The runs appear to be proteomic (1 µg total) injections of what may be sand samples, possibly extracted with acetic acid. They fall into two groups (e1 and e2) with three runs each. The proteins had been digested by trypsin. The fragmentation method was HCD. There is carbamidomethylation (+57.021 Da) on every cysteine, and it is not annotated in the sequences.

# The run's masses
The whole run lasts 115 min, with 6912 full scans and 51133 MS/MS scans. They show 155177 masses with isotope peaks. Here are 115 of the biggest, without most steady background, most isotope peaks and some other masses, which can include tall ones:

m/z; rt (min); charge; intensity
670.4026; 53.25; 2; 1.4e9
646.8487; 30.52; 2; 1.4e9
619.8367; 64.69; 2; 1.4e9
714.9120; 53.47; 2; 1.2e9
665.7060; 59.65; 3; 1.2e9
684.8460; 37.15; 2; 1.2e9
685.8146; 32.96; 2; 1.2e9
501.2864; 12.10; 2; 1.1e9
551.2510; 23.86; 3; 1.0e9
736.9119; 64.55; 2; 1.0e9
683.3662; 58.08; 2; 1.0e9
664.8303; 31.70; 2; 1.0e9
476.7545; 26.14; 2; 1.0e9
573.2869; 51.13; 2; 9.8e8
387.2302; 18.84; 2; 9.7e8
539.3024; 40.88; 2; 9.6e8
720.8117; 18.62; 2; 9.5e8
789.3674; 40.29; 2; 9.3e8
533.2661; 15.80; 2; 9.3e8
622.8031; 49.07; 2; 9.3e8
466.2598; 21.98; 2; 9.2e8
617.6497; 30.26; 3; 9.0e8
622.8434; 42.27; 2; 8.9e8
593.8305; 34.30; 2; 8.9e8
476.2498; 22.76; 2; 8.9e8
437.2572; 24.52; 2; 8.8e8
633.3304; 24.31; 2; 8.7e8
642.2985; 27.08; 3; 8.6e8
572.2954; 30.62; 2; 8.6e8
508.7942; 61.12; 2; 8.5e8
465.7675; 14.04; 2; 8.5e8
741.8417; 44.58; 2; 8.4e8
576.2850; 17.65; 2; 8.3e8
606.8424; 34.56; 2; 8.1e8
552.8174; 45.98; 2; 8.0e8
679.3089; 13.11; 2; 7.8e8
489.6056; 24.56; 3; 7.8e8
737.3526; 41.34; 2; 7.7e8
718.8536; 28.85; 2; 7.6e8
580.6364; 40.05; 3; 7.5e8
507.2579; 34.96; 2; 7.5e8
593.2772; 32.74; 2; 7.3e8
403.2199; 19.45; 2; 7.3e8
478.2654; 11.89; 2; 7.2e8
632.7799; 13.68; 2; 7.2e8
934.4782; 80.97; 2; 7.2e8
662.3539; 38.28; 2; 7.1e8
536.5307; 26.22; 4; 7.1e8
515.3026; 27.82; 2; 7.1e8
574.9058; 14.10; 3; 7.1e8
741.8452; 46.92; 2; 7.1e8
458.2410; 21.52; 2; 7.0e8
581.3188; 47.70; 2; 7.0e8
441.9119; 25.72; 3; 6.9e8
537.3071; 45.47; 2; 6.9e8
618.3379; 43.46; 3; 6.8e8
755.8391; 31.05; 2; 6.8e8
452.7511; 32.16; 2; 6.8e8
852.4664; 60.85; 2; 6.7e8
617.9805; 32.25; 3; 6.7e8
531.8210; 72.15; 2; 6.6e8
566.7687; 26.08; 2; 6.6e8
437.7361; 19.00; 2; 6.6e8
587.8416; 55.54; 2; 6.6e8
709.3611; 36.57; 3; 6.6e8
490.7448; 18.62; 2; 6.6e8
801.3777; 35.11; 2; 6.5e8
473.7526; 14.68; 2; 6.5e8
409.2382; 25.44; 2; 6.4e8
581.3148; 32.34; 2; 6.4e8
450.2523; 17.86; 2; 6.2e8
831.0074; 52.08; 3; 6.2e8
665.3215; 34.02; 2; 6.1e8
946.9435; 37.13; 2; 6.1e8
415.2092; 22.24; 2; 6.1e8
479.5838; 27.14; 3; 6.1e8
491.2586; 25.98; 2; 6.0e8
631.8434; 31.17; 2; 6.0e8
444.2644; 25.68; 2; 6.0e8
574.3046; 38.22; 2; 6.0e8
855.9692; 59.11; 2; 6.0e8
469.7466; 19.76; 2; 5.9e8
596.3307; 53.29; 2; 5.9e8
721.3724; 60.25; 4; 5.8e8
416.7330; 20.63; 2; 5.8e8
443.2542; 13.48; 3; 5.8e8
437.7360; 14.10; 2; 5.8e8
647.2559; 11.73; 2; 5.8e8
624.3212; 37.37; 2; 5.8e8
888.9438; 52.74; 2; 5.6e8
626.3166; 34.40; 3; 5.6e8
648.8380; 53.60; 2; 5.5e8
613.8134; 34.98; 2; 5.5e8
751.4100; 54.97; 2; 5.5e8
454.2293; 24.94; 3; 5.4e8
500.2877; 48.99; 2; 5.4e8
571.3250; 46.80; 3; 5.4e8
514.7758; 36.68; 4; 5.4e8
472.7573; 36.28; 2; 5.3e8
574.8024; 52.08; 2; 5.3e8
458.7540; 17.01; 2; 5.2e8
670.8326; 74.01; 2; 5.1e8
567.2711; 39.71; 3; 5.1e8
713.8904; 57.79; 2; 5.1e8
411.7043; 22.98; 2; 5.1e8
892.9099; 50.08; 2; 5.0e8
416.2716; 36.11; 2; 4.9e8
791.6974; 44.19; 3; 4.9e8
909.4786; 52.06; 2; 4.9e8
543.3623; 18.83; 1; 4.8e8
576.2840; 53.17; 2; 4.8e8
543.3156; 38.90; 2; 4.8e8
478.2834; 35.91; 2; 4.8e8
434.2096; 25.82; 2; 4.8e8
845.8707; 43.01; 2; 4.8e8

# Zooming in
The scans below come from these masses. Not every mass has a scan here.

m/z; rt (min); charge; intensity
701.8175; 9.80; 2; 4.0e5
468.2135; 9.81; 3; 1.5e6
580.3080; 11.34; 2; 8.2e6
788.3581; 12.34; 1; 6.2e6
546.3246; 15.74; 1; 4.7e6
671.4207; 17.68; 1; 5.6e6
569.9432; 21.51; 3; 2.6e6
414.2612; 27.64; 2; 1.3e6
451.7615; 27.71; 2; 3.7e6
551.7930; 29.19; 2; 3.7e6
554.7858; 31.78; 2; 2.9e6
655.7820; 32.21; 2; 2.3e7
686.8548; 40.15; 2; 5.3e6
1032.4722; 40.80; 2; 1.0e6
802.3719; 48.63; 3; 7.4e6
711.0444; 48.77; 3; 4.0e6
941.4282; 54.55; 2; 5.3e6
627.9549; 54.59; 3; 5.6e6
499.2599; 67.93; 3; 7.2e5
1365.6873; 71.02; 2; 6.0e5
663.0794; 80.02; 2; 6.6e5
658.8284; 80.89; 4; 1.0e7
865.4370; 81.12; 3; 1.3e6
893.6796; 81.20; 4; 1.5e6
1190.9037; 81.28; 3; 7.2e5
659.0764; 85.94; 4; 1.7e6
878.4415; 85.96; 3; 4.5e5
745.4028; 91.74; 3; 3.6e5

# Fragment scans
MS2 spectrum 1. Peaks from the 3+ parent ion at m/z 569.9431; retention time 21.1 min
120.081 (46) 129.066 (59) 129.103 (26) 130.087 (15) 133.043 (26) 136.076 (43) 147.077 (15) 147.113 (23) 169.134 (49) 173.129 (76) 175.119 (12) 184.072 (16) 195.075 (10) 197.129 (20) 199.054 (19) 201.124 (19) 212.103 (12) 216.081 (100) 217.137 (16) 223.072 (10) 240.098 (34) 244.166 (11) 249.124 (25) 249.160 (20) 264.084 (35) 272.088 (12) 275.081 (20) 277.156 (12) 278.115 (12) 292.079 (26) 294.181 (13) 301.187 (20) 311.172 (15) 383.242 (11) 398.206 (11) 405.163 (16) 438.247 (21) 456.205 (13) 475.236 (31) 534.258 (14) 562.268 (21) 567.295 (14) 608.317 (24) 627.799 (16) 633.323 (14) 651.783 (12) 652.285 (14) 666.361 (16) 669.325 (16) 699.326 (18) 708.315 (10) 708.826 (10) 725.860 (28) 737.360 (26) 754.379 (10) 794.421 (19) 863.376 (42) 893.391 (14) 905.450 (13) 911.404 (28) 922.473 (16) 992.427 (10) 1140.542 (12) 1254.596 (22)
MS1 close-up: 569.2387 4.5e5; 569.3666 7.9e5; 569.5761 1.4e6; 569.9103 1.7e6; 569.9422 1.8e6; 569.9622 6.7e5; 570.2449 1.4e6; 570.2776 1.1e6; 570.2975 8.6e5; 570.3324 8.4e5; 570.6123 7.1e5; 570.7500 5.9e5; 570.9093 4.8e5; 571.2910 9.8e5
Labelled peaks: 240.10 -> b2-18, 725.86 -> y13(2+), 129.10 -> y1-18, 147.11 -> y1, 1254.60 -> y11, 562.27 -> y10-17(2+), 438.25 -> y4, 301.19 -> y3, 794.42 -> y7, 627.80 -> y11(2+), 666.36 -> y6, 922.47 -> y8, 311.17 -> internal PVN, 130.09 -> y1-17, 567.30 -> y5, 905.45 -> y8-17, 1140.54 -> y10, 244.17 -> y2, 398.21 -> internal PVNS
Candidates:
  EQPVNSMQQVEHGPK: 99%

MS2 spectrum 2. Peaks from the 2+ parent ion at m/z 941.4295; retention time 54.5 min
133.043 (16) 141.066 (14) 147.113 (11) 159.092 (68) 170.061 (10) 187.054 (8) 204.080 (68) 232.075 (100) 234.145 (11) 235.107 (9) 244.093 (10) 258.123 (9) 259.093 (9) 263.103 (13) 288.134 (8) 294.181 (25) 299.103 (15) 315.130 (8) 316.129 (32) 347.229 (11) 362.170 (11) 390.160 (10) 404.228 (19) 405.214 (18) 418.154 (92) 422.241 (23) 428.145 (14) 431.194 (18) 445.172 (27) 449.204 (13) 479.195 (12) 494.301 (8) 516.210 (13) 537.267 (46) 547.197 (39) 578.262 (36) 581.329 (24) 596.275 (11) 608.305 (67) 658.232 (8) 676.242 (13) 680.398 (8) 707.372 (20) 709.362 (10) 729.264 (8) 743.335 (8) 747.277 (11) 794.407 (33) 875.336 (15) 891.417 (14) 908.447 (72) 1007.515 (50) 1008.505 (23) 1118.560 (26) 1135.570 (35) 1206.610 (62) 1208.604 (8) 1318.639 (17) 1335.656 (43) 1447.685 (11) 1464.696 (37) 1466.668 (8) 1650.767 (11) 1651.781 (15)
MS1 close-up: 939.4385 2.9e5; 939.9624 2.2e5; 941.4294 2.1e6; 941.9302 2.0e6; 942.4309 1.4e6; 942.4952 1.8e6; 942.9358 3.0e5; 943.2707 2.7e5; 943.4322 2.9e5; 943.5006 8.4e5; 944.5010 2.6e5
Labelled peaks: 232.08 -> b2, 418.15 -> b3, 908.45 -> y8, 204.08 -> a2, 159.09 -> imm. W, 608.31 -> y5, 1206.61 -> y11, 1007.52 -> y9, 537.27 -> y4, 1335.66 -> y12, 547.20 -> b4, 1464.70 -> y13, 1135.57 -> y10, 794.41 -> y7, 316.13 -> internal WE, 445.17 -> internal WEE, 294.18 -> y2, 422.24 -> y3, 707.37 -> y6, 404.23 -> y3-18, 405.21 -> y3-17, 1318.64 -> y12-17, 133.04 -> a1, 875.34 -> b7, 1651.78 -> y14 isotope, 891.42 -> y8-17, 676.24 -> b5, 516.21 -> internal AWEE, 147.11 -> y1, 747.28 -> b6, 1650.77 -> y14, 244.09 -> internal DQ, 390.16 -> a3, 259.09 -> internal EE, 258.12 -> internal AW, 729.26 -> b6-18, 658.23 -> b5-18, 288.13 -> internal WE-28, 315.13 -> internal ADQ
Candidates:
  CAWEEAQVNSVADQFK: 99%

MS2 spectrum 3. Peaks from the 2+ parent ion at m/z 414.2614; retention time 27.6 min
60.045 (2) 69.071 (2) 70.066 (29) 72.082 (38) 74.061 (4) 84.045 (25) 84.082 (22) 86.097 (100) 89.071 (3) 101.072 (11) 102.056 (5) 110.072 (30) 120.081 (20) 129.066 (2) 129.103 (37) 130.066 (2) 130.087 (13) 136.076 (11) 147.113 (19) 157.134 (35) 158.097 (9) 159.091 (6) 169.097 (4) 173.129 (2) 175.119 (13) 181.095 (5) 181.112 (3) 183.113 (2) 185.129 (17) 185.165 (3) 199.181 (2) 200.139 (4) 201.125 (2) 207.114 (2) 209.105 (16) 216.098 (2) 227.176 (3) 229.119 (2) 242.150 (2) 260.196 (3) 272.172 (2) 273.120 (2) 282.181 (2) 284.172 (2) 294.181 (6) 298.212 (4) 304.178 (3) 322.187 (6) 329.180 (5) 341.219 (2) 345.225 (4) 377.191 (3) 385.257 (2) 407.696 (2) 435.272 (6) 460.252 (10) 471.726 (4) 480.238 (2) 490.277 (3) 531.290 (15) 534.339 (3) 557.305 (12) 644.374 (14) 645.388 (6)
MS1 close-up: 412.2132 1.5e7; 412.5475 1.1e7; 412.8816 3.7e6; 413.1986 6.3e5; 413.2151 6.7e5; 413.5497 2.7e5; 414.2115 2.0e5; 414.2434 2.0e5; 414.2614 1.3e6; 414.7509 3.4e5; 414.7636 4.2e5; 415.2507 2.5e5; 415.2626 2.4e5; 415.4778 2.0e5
Labelled peaks: 86.10 -> imm. L/I, 72.08 -> imm. V, 129.10 -> y1-18, 157.13 -> internal AL-28, 110.07 -> imm. H, 84.08 -> imm. K-17, 120.08 -> imm. F, 147.11 -> y1, 185.13 -> internal AL, 209.11 -> b2, 130.09 -> y1-17, 322.19 -> b3, 294.18 -> y2, 435.27 -> b4, 298.21 -> internal ALI, 534.34 -> b5, 181.11 -> a2, 227.18 -> internal LI, 304.18 -> b3-18, 199.18 -> internal LI-28
Candidates:
  HALIVFK: 99%

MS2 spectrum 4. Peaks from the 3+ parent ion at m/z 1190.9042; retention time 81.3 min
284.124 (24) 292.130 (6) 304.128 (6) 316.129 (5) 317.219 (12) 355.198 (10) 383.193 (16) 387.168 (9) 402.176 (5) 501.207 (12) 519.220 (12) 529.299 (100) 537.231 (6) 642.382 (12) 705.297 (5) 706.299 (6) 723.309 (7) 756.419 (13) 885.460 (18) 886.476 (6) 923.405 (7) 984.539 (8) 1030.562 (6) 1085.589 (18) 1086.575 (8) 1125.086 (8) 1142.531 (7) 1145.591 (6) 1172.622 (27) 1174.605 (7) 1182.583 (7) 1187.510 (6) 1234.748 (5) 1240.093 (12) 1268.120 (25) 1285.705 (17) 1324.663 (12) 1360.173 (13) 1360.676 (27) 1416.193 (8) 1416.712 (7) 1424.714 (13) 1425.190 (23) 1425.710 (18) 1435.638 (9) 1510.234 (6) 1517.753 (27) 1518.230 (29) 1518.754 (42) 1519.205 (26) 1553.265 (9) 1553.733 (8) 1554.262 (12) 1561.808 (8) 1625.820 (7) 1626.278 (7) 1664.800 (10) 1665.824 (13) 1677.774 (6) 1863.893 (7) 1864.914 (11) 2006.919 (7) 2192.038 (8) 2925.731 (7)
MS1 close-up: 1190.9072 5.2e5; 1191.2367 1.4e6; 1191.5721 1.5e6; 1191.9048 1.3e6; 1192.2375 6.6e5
Labelled peaks: 529.30 -> y5, 1172.62 -> y11, 1517.75 -> y27(2+), 1360.68 -> y25(2+) isotope, 1268.12 -> y23(2+), 284.12 -> internal PDA, 1085.59 -> y10, 885.46 -> y8, 1285.71 -> y12, 383.19 -> internal PDAV, 1424.71 -> y26(2+), 1360.17 -> y25(2+), 756.42 -> y7, 317.22 -> y3, 519.22 -> b6-18, 642.38 -> y6, 1324.66 -> y24(2+), 1553.27 -> y28(2+), 387.17 -> internal AWE, 984.54 -> y9, 1416.19 -> y26-17(2+), 723.31 -> b7, 923.41 -> b9, 292.13 -> internal SFG, 304.13 -> b3-18, 537.23 -> b6, 316.13 -> internal WE, 402.18 -> internal GSAW, 705.30 -> b7-18
Candidates:
  SSFGSAWEALGDDATREETFQLSTVENIPDAVK: 90%

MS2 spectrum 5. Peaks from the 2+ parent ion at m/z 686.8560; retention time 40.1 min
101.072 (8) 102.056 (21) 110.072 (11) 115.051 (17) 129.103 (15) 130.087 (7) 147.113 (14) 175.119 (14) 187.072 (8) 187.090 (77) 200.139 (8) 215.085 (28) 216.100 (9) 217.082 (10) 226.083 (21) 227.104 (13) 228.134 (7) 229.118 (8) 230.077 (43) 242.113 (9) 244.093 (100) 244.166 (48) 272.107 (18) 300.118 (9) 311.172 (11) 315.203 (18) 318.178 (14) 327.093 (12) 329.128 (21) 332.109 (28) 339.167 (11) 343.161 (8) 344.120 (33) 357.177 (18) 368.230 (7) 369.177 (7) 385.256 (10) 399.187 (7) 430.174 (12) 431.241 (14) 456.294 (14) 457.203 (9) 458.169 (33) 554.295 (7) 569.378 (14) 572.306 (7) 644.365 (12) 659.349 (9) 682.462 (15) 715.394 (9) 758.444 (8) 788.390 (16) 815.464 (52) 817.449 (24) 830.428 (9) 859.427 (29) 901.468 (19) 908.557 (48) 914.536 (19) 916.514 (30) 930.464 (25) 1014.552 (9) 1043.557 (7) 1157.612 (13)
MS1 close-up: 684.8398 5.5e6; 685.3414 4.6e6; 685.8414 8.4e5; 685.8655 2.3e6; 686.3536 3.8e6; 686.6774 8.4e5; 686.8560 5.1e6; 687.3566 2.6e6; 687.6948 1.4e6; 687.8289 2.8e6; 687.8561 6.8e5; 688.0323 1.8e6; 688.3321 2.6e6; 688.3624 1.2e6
Labelled peaks: 230.08 -> b2, 344.12 -> b3, 916.51 -> y9, 817.45 -> y8, 102.06 -> imm. E, 129.10 -> y1-18, 318.18 -> y3, 147.11 -> y1, 327.09 -> b3-17, 457.20 -> b4, 130.09 -> y1-17
Candidates:
  DNNIVAESVINGK: 99%
Another precursor seems to contribute: TDDLAAELDGAQR, 2+, precursor 687.83. Ions: 175.12 -> y1, 217.08 -> b2, 332.11 -> b3, 659.35 -> y6, 788.39 -> y7, 859.43 -> y8, 930.46 -> y9

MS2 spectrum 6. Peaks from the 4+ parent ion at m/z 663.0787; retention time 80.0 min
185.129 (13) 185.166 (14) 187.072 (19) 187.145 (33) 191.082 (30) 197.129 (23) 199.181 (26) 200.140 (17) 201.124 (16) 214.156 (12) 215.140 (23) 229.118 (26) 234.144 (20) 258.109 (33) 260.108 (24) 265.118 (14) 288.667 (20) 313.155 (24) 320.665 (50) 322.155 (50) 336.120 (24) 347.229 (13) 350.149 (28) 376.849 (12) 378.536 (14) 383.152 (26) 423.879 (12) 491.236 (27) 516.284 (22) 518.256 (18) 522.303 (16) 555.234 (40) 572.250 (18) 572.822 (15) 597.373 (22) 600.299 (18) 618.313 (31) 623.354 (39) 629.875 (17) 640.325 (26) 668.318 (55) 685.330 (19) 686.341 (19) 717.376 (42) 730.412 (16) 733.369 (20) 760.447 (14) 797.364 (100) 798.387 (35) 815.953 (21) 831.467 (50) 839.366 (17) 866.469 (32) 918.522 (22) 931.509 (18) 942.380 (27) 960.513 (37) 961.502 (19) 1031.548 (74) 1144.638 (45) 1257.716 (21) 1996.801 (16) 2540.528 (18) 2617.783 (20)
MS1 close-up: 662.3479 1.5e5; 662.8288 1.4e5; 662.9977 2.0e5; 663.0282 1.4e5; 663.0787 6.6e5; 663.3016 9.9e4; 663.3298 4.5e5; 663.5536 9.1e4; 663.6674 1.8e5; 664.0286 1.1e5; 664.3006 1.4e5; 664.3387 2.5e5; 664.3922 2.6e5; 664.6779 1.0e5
Labelled peaks: 797.36 -> b7, 1031.55 -> y9, 668.32 -> b6, 831.47 -> y7, 1144.64 -> y10, 555.23 -> b5, 960.51 -> y8, 491.24 -> b5-64, 640.33 -> a6, 336.12 -> internal YGD, 597.37 -> y5, 516.28 -> y9(2+), 1257.72 -> y11, 234.14 -> y2, 572.82 -> y10(2+), 347.23 -> y3
Candidates:
  M[+15.9949]VHNGIEYGDMQLIAEAYHLLSK isolated at M+1: 95%

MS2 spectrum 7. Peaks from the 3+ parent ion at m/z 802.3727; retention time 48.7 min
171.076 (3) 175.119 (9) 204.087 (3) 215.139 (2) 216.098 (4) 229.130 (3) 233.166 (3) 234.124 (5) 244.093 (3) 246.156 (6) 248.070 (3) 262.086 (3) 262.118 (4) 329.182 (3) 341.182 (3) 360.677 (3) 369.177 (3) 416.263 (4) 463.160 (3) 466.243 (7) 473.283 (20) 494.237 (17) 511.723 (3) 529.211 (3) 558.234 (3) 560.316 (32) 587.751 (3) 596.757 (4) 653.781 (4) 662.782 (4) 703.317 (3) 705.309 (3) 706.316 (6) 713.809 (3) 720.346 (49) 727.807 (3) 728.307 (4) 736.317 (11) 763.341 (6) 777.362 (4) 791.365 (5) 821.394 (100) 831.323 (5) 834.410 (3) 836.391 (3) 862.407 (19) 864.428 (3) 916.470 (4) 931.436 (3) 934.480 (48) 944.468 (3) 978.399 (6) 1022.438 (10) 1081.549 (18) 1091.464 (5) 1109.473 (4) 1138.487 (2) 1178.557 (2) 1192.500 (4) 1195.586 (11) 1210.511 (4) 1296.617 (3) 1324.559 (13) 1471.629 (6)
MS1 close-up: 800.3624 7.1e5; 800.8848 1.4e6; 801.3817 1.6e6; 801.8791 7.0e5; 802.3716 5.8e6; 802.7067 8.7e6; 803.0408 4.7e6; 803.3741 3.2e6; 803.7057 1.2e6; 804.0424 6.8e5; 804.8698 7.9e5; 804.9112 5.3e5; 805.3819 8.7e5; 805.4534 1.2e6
Labelled peaks: 821.39 -> y8, 720.35 -> y7, 934.48 -> y9, 560.32 -> y6, 473.28 -> y5, 862.41 -> b9, 1081.55 -> y10, 494.24 -> b5, 1324.56 -> b13, 736.32 -> b14(2+), 1195.59 -> y11, 1022.44 -> b10, 175.12 -> y1, 466.24 -> a5, 706.32 -> b7, 1471.63 -> b14, 246.16 -> y2, 763.34 -> b8, 1091.46 -> b11-18, 234.12 -> internal NF-28, 596.76 -> b12-18(2+), 1210.51 -> b12, 662.78 -> b13(2+), 1109.47 -> b11, 216.10 -> a3, 653.78 -> b13-18(2+), 1192.50 -> b12-18, 416.26 -> y4, 916.47 -> y9-18, 728.31 -> b14-17(2+) isotope, 262.12 -> internal NF, 834.41 -> a9, 727.81 -> b14-17(2+), 529.21 -> internal PN[+0.9840]GVC, 229.13 -> y2-17, 360.68 -> y7(2+), 244.09 -> b3, 262.09 -> internal TC, 248.07 -> internal CS, 511.72 -> b10(2+), 703.32 -> y7-17, 463.16 -> internal CSTN, 369.18 -> internal PN[+0.9840]GV, 1178.56 -> y11-17, 215.14 -> internal LT
Candidates:
  ADGIHPN[+0.9840]GVCSTNFLTCSGGIAR: 98%

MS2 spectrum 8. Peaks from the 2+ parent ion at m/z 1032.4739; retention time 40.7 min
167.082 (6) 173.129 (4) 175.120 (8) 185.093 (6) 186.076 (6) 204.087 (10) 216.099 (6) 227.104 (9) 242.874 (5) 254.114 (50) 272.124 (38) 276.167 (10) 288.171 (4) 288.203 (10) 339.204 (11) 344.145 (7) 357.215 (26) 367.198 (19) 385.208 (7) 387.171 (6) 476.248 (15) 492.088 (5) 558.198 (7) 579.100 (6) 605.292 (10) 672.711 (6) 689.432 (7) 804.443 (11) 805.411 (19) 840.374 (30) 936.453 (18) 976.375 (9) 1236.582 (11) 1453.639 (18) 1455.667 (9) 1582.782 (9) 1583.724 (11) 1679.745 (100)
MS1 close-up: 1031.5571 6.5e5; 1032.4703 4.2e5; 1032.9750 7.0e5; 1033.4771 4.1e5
Labelled peaks: 1679.75 -> y15, 254.11 -> b3-18, 272.12 -> b3, 840.37 -> y15(2+), 357.22 -> a4, 805.41 -> y7, 367.20 -> b4-18, 1453.64 -> y13, 936.45 -> y8, 476.25 -> y4, 1236.58 -> y11, 605.29 -> y5, 276.17 -> y2, 227.10 -> internal PE, 175.12 -> y1, 385.21 -> b4, 558.20 -> internal PEGCN, 167.08 -> b2-18, 185.09 -> b2
Candidates:
  PSSIPEGCNSVMTVEAETR: 99%

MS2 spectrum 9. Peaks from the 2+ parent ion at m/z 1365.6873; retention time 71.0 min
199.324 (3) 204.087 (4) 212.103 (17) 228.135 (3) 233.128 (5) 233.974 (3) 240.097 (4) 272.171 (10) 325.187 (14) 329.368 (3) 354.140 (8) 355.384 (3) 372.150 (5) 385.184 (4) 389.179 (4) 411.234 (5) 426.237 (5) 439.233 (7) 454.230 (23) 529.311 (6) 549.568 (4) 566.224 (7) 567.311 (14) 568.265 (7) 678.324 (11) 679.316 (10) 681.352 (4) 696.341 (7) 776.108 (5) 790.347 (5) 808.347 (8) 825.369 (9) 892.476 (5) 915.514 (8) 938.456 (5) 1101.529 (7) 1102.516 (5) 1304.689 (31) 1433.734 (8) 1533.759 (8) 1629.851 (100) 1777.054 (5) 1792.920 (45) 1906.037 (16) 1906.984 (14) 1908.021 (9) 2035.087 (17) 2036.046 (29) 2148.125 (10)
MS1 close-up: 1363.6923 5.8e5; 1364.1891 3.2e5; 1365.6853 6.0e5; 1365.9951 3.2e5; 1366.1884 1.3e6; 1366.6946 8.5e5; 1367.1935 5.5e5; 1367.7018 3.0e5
Labelled peaks: 1629.85 -> y15, 1792.92 -> y16, 1304.69 -> y12, 454.23 -> internal PNIE, 212.10 -> internal NP, 325.19 -> internal PNI, 567.31 -> internal PNIEI, 678.32 -> b6-18, 679.32 -> b6-17, 272.17 -> y2, 2148.13 -> y19, 825.37 -> b7, 354.14 -> b3-18, 915.51 -> y9, 1433.73 -> y13, 808.35 -> b7-17, 439.23 -> internal NPNI, 1101.53 -> b9, 566.22 -> b5-17, 696.34 -> b6, 529.31 -> y5, 938.46 -> b8, 372.15 -> b3, 240.10 -> b2-18, 228.14 -> internal NI
Candidates:
  EQNPNIEIYPVEPYESSVLSGLPR: 90%

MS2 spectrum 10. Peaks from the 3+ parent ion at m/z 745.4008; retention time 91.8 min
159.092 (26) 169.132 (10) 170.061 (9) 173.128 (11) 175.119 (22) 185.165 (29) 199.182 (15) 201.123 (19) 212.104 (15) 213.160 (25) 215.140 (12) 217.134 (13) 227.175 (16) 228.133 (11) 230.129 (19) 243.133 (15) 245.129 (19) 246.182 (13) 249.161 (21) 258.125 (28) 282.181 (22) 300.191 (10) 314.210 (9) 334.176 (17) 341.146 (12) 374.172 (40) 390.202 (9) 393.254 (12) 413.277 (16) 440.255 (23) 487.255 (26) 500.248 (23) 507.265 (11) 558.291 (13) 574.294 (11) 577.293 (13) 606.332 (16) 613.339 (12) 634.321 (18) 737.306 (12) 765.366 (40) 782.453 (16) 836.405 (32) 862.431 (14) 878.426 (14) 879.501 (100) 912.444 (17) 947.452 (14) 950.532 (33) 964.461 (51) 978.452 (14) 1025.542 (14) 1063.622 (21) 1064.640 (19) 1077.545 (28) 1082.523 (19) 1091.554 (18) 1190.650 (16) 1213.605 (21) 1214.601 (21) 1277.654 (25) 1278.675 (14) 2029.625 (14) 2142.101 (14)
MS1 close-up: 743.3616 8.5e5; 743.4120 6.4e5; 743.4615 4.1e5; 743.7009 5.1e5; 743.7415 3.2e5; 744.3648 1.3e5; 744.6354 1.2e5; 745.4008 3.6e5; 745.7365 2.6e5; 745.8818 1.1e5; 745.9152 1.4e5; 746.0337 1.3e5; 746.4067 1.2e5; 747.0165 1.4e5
Labelled peaks: 879.50 -> y7, 374.17 -> internal PFE, 950.53 -> y8, 258.13 -> b2, 487.26 -> internal PFEL, 159.09 -> imm. W, 500.25 -> b4, 440.26 -> y7(2+), 282.18 -> internal LAP, 1063.62 -> y9, 1082.52 -> b11-18, 230.13 -> a2, 782.45 -> y6, 246.18 -> y2, 613.34 -> b5, 393.25 -> y3, 390.20 -> internal FEL
Candidates:
  WALELGNSAGTALAPFELFVK: 90%
Another precursor seems to contribute: VLSLIQAWADAFR, 2+, precursor 745.41. Ions: 175.12 -> y1, 213.16 -> b2, 300.19 -> b3, 413.28 -> b4, 765.37 -> y6, 836.41 -> y7

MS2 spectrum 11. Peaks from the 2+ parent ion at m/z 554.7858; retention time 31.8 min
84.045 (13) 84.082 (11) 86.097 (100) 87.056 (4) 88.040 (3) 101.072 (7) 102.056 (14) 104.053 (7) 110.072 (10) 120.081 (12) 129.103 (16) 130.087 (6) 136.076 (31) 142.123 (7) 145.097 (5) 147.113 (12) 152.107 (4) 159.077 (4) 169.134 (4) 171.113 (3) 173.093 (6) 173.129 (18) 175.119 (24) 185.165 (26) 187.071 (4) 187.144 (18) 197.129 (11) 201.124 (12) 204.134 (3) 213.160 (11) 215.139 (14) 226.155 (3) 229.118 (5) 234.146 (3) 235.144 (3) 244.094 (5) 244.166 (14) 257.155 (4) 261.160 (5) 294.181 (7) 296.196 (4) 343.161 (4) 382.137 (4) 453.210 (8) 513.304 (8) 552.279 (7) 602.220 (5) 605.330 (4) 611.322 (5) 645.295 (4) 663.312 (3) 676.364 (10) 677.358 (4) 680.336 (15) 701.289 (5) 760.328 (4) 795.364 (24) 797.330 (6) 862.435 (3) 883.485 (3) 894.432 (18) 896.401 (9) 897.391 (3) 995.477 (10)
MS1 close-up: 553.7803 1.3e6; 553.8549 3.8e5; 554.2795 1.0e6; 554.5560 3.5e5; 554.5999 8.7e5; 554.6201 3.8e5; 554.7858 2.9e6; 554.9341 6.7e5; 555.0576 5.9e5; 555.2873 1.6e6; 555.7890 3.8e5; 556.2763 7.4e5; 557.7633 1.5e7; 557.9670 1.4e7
Labelled peaks: 86.10 -> imm. L/I, 136.08 -> imm. Y, 795.36 -> y6, 175.12 -> y1, 173.13 -> internal TV-28, 187.14 -> a2, 894.43 -> y7, 680.34 -> y5, 215.14 -> b2, 84.05 -> imm. Q-17, 201.12 -> internal TV, 197.13 -> b2-18, 995.48 -> y8, 453.21 -> y3, 552.28 -> y4, 101.07 -> imm. Q, 244.09 -> internal DQ, 343.16 -> internal VDQ, 296.20 -> b3-18, 663.31 -> y5-17, 88.04 -> imm. D
Candidates:
  LTVDQVYDR: 99%

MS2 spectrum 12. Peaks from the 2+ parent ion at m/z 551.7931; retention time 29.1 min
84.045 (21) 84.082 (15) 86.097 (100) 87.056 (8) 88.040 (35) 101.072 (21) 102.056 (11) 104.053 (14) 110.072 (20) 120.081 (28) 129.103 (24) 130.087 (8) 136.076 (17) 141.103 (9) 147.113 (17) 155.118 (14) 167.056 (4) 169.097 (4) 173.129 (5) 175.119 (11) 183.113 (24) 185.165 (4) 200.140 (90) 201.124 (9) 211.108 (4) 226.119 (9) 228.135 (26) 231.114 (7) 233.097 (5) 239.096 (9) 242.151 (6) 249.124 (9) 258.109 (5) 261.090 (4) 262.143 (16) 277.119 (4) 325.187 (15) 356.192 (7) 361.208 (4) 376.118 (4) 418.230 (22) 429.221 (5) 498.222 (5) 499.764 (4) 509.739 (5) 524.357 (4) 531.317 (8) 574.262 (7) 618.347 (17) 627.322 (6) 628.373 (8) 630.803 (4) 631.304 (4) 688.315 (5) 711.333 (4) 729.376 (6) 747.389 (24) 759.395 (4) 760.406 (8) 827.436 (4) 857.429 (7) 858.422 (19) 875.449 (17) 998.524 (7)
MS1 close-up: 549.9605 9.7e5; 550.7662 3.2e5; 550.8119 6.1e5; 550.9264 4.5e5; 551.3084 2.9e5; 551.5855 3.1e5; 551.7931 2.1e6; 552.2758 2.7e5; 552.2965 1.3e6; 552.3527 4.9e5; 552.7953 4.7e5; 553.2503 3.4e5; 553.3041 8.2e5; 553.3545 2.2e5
Labelled peaks: 86.10 -> imm. L/I, 200.14 -> a2, 88.04 -> imm. D, 228.14 -> b2, 747.39 -> y7, 183.11 -> internal SL-18, 129.10 -> y1-18, 418.23 -> y4, 84.05 -> imm. E-18, 101.07 -> imm. Q, 858.42 -> y8-17, 147.11 -> y1, 875.45 -> y8, 618.35 -> y6, 262.14 -> y2, 84.08 -> imm. K-17, 102.06 -> imm. E, 201.12 -> internal SL, 130.09 -> y1-17, 87.06 -> a1, 531.32 -> y5, 356.19 -> b3, 242.15 -> internal LQ, 729.38 -> y7-18, 429.22 -> y8-18(2+), 173.13 -> internal SL-28, 258.11 -> internal QE, 211.11 -> b2-17, 361.21 -> y3
Candidates:
  NLQESLGVDK: 99%

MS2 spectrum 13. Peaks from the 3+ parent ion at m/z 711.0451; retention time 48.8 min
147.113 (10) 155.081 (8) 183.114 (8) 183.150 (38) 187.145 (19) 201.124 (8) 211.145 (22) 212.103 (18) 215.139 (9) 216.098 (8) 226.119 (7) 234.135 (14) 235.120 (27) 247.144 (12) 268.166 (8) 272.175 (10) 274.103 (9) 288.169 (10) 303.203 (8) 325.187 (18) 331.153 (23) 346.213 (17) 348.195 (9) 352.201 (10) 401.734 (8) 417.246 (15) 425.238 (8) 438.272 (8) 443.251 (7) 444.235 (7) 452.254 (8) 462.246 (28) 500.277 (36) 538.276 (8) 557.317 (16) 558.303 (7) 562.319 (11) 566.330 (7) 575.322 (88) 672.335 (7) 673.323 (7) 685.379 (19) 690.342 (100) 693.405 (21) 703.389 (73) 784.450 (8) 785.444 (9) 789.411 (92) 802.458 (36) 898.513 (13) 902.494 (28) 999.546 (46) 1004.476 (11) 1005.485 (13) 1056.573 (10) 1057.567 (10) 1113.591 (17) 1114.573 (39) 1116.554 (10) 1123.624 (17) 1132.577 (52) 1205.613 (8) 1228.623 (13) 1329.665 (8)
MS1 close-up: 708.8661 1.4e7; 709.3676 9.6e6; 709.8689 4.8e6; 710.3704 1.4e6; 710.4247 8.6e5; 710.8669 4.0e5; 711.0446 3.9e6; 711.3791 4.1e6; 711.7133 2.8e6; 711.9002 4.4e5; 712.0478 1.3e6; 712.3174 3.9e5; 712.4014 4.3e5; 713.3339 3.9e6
Labelled peaks: 690.34 -> y7, 789.41 -> y8, 703.39 -> b6, 1132.58 -> b11, 999.55 -> y10, 1114.57 -> b11-18, 183.15 -> internal PL-28, 802.46 -> b7, 500.28 -> y10(2+), 462.25 -> b4, 902.49 -> y9, 235.12 -> b2, 331.15 -> b3-18, 211.15 -> internal PL, 685.38 -> b6-18, 212.10 -> internal PN, 325.19 -> internal PNL, 1113.59 -> y12, 557.32 -> b5-18, 417.25 -> y4, 1228.62 -> y13, 1057.57 -> y11 isotope, 1056.57 -> y11, 352.20 -> b6(2+), 147.11 -> y1, 288.17 -> b5(2+), 274.10 -> internal TDG, 538.28 -> b10(2+), 268.17 -> internal GPL, 183.11 -> internal VT-18, 401.73 -> b7(2+), 784.45 -> b7-18, 155.08 -> internal GP, 201.12 -> internal VT, 1329.67 -> y14, 452.25 -> b8(2+), 438.27 -> internal PNLL, 425.24 -> internal PLVD, 216.10 -> internal TN, 303.20 -> y3, 444.24 -> b4-18, 672.34 -> y7-18, 558.30 -> b5-17, 566.33 -> internal PNLLQ, 673.32 -> y7-17, 443.25 -> b8-18(2+)
Candidates:
  HPNLLQVTDGGPLVDGTNGVK: 99%

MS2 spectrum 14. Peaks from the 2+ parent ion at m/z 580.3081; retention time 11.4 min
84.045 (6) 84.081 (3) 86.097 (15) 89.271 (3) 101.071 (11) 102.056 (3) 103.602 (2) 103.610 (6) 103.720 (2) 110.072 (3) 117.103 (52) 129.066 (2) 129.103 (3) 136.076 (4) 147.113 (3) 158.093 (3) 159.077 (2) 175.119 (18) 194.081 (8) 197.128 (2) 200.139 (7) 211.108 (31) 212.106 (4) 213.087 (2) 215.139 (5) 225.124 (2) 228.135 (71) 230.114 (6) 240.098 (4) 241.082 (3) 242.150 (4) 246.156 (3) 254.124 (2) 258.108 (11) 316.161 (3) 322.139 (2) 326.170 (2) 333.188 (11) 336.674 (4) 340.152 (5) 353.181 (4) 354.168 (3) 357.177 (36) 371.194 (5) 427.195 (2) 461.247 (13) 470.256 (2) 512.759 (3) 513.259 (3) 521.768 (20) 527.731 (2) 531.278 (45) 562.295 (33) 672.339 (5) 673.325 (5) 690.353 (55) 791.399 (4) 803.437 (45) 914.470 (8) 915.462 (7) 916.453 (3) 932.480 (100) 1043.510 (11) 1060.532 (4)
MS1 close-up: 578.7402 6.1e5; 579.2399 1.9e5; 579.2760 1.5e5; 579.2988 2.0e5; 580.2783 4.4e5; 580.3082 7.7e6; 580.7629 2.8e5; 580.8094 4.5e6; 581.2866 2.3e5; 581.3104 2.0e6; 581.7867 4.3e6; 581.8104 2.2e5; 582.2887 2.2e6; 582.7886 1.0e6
Labelled peaks: 932.48 -> y8, 228.14 -> b2, 690.35 -> y6, 803.44 -> y7, 357.18 -> b3, 562.30 -> y5, 211.11 -> b2-17, 521.77 -> y9-18(2+), 175.12 -> y1, 86.10 -> imm. L/I, 461.25 -> y4, 258.11 -> internal QE, 101.07 -> imm. Q, 333.19 -> y3, 1043.51 -> y9-17, 915.46 -> y8-17, 200.14 -> a2, 230.11 -> internal QT, 84.05 -> imm. E-18, 371.19 -> internal QEI, 672.34 -> y6-18, 673.33 -> y6-17, 340.15 -> b3-17, 353.18 -> internal QEI-18, 240.10 -> internal QE-18, 242.15 -> internal IQ, 336.67 -> y6-18(2+), 1060.53 -> y9, 316.16 -> y3-17, 102.06 -> imm. E, 246.16 -> y2, 158.09 -> y1-17, 159.08 -> internal SA, 470.26 -> b4
Candidates:
  VQEIQTQSAR: 99%

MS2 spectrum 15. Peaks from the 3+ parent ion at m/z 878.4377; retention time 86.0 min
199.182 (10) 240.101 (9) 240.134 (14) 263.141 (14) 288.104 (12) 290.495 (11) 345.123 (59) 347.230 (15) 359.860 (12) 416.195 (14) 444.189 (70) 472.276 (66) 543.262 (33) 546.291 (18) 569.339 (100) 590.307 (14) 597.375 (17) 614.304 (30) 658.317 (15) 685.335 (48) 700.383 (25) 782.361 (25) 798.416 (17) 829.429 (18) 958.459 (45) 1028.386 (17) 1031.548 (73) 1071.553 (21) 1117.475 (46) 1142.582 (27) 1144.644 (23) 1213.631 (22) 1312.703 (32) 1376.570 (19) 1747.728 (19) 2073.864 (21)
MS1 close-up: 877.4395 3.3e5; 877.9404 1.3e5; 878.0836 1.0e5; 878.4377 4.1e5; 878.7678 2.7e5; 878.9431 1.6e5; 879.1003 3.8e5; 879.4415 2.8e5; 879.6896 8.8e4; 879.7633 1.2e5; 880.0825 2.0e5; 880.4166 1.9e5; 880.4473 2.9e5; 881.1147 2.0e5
Labelled peaks: 1031.55 -> y9, 1117.48 -> b10, 782.36 -> b7, 1144.64 -> y10, 1376.57 -> b12, 597.38 -> y5, 347.23 -> y3
Candidates:
  MVHN[+0.9840]GIEYGDMQLIAEAYHLLSK: 80%

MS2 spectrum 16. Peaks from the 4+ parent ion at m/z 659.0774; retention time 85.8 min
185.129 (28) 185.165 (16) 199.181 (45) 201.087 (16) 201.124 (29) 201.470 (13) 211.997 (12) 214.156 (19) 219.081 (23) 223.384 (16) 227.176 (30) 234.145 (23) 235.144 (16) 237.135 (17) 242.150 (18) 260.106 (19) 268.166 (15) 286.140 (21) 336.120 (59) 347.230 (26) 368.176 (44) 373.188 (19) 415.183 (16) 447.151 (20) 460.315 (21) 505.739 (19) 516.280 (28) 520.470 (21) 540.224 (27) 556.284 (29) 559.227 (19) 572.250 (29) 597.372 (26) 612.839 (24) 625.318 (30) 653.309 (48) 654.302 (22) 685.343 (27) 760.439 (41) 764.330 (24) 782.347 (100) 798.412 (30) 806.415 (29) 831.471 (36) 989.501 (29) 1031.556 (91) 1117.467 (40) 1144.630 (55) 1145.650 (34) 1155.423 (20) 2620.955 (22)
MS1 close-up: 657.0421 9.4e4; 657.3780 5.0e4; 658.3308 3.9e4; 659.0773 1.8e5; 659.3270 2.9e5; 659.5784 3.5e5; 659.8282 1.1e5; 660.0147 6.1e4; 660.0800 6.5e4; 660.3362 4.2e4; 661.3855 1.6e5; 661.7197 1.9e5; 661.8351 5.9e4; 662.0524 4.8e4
Labelled peaks: 782.35 -> b7, 1031.56 -> y9, 336.12 -> internal YGD, 1144.63 -> y10, 653.31 -> b6, 199.18 -> internal LI-28, 368.18 -> b3, 760.44 -> y6, 1117.47 -> b10, 831.47 -> y7, 227.18 -> internal LI, 201.12 -> internal LS, 516.28 -> y9(2+), 185.13 -> internal IA, 540.22 -> b5, 597.37 -> y5, 347.23 -> y3, 764.33 -> b7-18, 234.15 -> y2, 286.14 -> internal N[+0.9840]GI, 460.32 -> y4, 260.11 -> internal MQ, 373.19 -> internal MQL, 559.23 -> b10(2+), 214.16 -> internal QL-28, 242.15 -> internal QL, 237.14 -> internal VH, 201.09 -> internal AE, 415.18 -> internal N[+0.9840]GIE
Candidates:
  MVHN[+0.9840]GIEYGDMQLIAEAYHLLSK: 95%

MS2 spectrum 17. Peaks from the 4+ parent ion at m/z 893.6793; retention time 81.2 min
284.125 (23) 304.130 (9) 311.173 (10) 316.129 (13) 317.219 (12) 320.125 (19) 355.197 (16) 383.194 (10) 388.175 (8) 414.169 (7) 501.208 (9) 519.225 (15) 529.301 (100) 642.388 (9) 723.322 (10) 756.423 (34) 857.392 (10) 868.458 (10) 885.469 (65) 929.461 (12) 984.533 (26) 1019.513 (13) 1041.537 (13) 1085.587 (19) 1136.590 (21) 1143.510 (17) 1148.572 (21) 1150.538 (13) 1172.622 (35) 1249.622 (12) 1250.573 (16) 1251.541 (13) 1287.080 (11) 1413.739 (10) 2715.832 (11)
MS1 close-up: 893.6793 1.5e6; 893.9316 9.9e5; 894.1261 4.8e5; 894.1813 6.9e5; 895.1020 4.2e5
Labelled peaks: 529.30 -> y5, 885.47 -> y8, 1172.62 -> y11, 756.42 -> y7, 984.53 -> y9, 284.13 -> internal PDA, 1085.59 -> y10, 1143.51 -> b21(2+), 519.23 -> b6-18, 316.13 -> internal WE, 317.22 -> y3, 1413.74 -> y13, 868.46 -> y8-17, 723.32 -> b7, 383.19 -> internal PDAV, 304.13 -> b3-18, 642.39 -> y6
Candidates:
  SSFGSAWEALGDDATREETFQLSTVENIPDAVK isolated at M+1: 90%

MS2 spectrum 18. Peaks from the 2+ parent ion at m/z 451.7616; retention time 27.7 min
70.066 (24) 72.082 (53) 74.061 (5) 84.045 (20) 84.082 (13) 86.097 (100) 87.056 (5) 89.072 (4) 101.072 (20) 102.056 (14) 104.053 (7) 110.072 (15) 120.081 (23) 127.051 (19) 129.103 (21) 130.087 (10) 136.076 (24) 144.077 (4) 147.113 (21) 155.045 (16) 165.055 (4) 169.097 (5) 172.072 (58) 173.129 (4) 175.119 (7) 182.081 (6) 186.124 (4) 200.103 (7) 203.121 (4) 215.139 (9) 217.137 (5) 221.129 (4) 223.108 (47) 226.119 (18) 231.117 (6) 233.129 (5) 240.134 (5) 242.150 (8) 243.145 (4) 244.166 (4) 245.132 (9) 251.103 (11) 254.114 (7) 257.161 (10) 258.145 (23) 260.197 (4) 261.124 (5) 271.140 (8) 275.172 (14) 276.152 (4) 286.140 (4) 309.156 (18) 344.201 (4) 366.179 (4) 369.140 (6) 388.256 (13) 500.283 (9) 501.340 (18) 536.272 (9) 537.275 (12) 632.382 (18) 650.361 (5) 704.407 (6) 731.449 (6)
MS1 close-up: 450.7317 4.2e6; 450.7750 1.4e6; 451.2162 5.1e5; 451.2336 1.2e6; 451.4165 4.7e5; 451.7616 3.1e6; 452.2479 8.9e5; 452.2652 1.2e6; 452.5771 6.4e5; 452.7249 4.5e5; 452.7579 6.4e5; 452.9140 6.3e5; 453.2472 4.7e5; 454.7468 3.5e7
Labelled peaks: 86.10 -> imm. L/I, 172.07 -> b2, 72.08 -> imm. V, 258.15 -> y2-17, 129.10 -> y1-18, 147.11 -> y1, 84.05 -> imm. Q-17, 101.07 -> imm. Q, 632.38 -> y5, 501.34 -> y4, 155.05 -> b2-17, 275.17 -> y2, 84.08 -> imm. K-17, 388.26 -> y3, 130.09 -> y1-17, 257.16 -> y2-18, 245.13 -> internal ML, 271.14 -> b3, 242.15 -> internal LQ, 254.11 -> b3-17, 104.05 -> imm. M, 731.45 -> y6, 231.12 -> internal VM, 217.14 -> internal ML-28, 87.06 -> imm. N, 344.20 -> internal VML, 144.08 -> a2, 243.15 -> a3, 203.12 -> internal VM-28
Candidates:
  GNVMLLQK: 99%

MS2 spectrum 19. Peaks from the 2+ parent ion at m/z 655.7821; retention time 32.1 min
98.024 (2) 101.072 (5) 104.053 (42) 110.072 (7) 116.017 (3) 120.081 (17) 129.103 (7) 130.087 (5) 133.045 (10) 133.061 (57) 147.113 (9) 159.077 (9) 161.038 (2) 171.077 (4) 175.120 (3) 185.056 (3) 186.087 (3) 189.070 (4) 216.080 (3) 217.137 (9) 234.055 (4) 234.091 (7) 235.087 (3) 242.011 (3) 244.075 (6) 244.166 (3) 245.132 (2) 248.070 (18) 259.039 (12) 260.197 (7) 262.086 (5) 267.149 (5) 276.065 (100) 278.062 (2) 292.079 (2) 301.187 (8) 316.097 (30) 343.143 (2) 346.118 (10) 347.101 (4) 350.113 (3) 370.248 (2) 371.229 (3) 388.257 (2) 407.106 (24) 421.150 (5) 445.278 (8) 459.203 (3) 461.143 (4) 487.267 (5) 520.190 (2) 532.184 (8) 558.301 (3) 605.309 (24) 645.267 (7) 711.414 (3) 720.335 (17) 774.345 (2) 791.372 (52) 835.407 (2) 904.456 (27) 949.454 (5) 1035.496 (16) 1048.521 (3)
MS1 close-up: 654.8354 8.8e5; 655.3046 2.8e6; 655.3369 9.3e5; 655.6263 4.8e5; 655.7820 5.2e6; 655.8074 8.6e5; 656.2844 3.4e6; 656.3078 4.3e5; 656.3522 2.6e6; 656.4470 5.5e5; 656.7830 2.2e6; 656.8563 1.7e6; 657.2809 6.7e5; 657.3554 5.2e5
Labelled peaks: 276.07 -> b2, 791.37 -> y7, 104.05 -> imm. M, 904.46 -> y8, 407.11 -> b3, 605.31 -> y5, 248.07 -> a2, 720.34 -> y6, 1035.50 -> y9, 346.12 -> internal CGQ, 133.05 -> imm. C(cam), 147.11 -> y1, 217.14 -> internal MI-28, 445.28 -> y4, 260.20 -> y2, 129.10 -> y1-18, 130.09 -> y1-17, 101.07 -> imm. Q, 347.10 -> internal ADC, 461.14 -> internal DCGQ, 186.09 -> internal GQ, 371.23 -> y3-17, 459.20 -> internal CGQL, 370.25 -> y3-18, 388.26 -> y3, 774.35 -> y7-17, 245.13 -> internal MI, 292.08 -> internal CM, 520.19 -> b4
Candidates:
  DCMIADCGQLK: 99%

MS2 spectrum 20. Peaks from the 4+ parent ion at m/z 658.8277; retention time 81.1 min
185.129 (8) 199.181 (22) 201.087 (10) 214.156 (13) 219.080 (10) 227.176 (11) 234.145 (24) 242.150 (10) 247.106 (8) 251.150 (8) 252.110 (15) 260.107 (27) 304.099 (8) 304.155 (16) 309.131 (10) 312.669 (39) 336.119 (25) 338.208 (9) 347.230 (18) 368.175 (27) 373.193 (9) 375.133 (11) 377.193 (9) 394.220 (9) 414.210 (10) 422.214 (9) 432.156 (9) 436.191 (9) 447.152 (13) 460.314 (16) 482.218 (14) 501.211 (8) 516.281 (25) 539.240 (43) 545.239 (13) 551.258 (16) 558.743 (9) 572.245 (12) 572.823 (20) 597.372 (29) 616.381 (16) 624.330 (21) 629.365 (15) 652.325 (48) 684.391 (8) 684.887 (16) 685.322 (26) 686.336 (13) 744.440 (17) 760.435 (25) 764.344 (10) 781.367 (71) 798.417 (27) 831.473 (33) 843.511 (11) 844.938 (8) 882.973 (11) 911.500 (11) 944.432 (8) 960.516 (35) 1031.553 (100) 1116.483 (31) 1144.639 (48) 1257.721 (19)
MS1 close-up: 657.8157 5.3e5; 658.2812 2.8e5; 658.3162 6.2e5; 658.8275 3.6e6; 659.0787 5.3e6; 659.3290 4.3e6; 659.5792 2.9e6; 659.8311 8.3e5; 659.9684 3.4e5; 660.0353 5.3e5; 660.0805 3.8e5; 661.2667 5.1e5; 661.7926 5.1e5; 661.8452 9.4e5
Compared with scan 16, this peptide measures about 1.00 Da lighter. The peaks in common include that scan's y3, y4, y5, y6, y7, y9, y9(2+) and y10. Shifted by that mass: scan 16's b6 to 652.33, b10 to 1116.48.
Labelled peaks: 1031.55 -> y9, 781.37 -> b7, 1144.64 -> y10, 652.33 -> b6, 539.24 -> b5, 960.52 -> y8, 831.47 -> y7, 1116.48 -> b10, 597.37 -> y5, 368.18 -> b3, 260.11 -> internal MQ, 336.12 -> internal YGD, 516.28 -> y9(2+), 760.44 -> y6, 234.15 -> y2, 199.18 -> internal LI-28, 624.33 -> a6, 572.82 -> y10(2+), 1257.72 -> y11, 347.23 -> y3, 460.31 -> y4, 684.89 -> y12-17(2+), 252.11 -> internal HN, 629.37 -> y11(2+), 482.22 -> b4, 214.16 -> internal QL-28, 227.18 -> internal LI, 375.13 -> internal DMQ, 242.15 -> internal QL, 309.13 -> internal HNG, 201.09 -> internal AE, 764.34 -> b7-17, 432.16 -> internal GDMQ, 558.74 -> b10(2+), 373.19 -> internal MQL, 422.21 -> internal HNGI, 251.15 -> internal HL, 185.13 -> internal IA, 844.94 -> y15(2+), 684.39 -> y12-18(2+), 944.43 -> b8, 501.21 -> internal EAYH, 304.10 -> internal GDM
Candidates:
  MVHNGIEYGDMQLIAEAYHLLSK: 99%

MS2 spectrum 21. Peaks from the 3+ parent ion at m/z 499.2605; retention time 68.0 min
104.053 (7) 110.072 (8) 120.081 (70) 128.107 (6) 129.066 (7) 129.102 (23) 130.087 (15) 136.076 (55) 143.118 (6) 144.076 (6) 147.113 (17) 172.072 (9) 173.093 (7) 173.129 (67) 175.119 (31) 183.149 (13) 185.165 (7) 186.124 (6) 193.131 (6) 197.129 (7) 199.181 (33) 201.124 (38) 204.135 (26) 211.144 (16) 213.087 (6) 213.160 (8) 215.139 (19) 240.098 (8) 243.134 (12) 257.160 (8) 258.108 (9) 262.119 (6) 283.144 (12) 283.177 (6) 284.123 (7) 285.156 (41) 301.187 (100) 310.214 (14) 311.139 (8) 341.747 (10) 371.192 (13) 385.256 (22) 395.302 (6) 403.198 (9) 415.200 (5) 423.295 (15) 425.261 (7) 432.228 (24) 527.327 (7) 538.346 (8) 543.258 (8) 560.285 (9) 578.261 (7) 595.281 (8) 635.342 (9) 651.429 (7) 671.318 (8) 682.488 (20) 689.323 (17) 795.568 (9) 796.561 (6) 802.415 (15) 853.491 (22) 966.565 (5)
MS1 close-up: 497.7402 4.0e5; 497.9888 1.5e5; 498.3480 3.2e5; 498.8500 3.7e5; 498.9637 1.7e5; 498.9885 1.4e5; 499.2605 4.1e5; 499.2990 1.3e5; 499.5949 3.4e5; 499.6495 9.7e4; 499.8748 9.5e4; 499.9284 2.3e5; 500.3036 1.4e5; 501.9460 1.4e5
Labelled peaks: 301.19 -> y3, 120.08 -> imm. F, 136.08 -> imm. Y, 285.16 -> b3, 204.14 -> y2, 432.23 -> b4, 129.10 -> y1-18, 215.14 -> internal LE-28, 147.11 -> y1, 689.32 -> y6, 130.09 -> y1-17, 802.42 -> y7, 371.19 -> internal LEQ, 283.14 -> internal FY-28, 243.13 -> internal LE, 258.11 -> internal EQ, 172.07 -> b2, 560.29 -> y5, 543.26 -> y5-17, 240.10 -> internal EQ-18, 311.14 -> internal FY, 595.28 -> b5, 213.16 -> internal VL, 257.16 -> a3, 671.32 -> y6-18, 185.17 -> internal VL-28, 104.05 -> imm. M, 578.26 -> b5-17, 283.18 -> y3-18, 144.08 -> a2, 186.12 -> y2-18, 415.20 -> b4-17
Candidates:
  NGLFYVLEQMPGK: 99%

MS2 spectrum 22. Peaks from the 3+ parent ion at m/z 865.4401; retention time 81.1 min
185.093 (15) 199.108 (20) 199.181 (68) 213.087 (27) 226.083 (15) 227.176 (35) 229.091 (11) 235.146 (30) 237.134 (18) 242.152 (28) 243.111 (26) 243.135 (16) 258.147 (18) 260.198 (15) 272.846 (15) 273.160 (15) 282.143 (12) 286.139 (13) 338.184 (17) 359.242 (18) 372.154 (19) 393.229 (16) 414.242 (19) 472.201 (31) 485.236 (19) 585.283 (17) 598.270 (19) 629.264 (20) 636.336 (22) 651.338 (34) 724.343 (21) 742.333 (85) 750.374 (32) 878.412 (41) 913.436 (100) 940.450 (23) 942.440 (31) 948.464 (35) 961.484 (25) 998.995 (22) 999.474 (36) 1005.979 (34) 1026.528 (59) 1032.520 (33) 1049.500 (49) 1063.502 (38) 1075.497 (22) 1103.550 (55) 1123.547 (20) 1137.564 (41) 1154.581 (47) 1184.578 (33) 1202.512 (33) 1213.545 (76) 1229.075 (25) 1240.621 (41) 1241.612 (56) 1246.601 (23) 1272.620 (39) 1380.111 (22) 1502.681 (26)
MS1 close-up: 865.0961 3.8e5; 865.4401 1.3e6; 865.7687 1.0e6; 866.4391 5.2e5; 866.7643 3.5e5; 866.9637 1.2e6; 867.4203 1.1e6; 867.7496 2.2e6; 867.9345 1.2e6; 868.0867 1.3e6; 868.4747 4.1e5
Labelled peaks: 913.44 -> y7, 742.33 -> b6, 1213.55 -> b11, 1026.53 -> y8, 1154.58 -> y9, 1137.56 -> y9-17, 750.37 -> y6, 472.20 -> internal PTTGD, 940.45 -> b8, 636.34 -> y5, 629.26 -> b5, 598.27 -> b11-18(2+), 237.13 -> b2, 338.18 -> b3, 260.20 -> y2, 286.14 -> internal GDL
Candidates:
  VHTMCLPTTGDLLQLYNNFDLK isolated at M+1: 90%

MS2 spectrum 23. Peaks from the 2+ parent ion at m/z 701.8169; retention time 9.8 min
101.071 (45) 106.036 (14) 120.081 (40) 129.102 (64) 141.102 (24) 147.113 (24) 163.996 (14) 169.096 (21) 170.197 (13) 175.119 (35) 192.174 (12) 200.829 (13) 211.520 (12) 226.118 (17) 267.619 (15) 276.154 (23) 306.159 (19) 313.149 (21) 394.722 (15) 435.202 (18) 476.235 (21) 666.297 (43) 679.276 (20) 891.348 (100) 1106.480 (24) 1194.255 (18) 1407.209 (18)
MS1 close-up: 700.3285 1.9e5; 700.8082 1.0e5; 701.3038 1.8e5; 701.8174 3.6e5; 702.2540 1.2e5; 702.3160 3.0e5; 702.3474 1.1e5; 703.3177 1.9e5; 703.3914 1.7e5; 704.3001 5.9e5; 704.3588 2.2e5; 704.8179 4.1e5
Labelled peaks: 891.35 -> y7, 101.07 -> imm. Q, 666.30 -> y11(2+), 175.12 -> y1, 141.10 -> a2, 1106.48 -> y9, 169.10 -> b2, 313.15 -> internal PQS, 679.28 -> y5, 306.16 -> y2, 435.20 -> y3, 226.12 -> internal PQ
Candidates:
  APQSKPDEDEMR: 99%

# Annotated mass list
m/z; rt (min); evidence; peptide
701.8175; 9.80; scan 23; APQSKPDEDEMR
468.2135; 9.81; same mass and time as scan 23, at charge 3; APQSKPDEDEMR
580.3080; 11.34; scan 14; VQEIQTQSAR
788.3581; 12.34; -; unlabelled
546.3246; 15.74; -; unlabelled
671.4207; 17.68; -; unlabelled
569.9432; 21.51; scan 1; EQPVNSMQQVEHGPK
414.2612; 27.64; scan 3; HALIVFK
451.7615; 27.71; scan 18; GNVMLLQK
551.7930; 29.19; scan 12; NLQESLGVDK
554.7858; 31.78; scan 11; LTVDQVYDR
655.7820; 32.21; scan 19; DCMIADCGQLK
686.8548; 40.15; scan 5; DNNIVAESVINGK
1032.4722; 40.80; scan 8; PSSIPEGCNSVMTVEAETR
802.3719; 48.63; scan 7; ADGIHPN[+0.9840]GVCSTNFLTCSGGIAR
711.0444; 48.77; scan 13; HPNLLQVTDGGPLVDGTNGVK
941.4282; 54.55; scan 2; CAWEEAQVNSVADQFK
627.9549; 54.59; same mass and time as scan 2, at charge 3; CAWEEAQVNSVADQFK
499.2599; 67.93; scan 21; NGLFYVLEQMPGK
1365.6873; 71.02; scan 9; EQNPNIEIYPVEPYESSVLSGLPR
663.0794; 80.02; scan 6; M[+15.9949]VHNGIEYGDMQLIAEAYHLLSK isolated at M+1
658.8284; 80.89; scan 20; MVHNGIEYGDMQLIAEAYHLLSK
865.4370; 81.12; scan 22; VHTMCLPTTGDLLQLYNNFDLK isolated at M+1
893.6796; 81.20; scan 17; SSFGSAWEALGDDATREETFQLSTVENIPDAVK isolated at M+1
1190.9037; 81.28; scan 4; SSFGSAWEALGDDATREETFQLSTVENIPDAVK
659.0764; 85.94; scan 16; MVHN[+0.9840]GIEYGDMQLIAEAYHLLSK
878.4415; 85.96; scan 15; MVHN[+0.9840]GIEYGDMQLIAEAYHLLSK (uncertain)
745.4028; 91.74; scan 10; WALELGNSAGTALAPFELFVK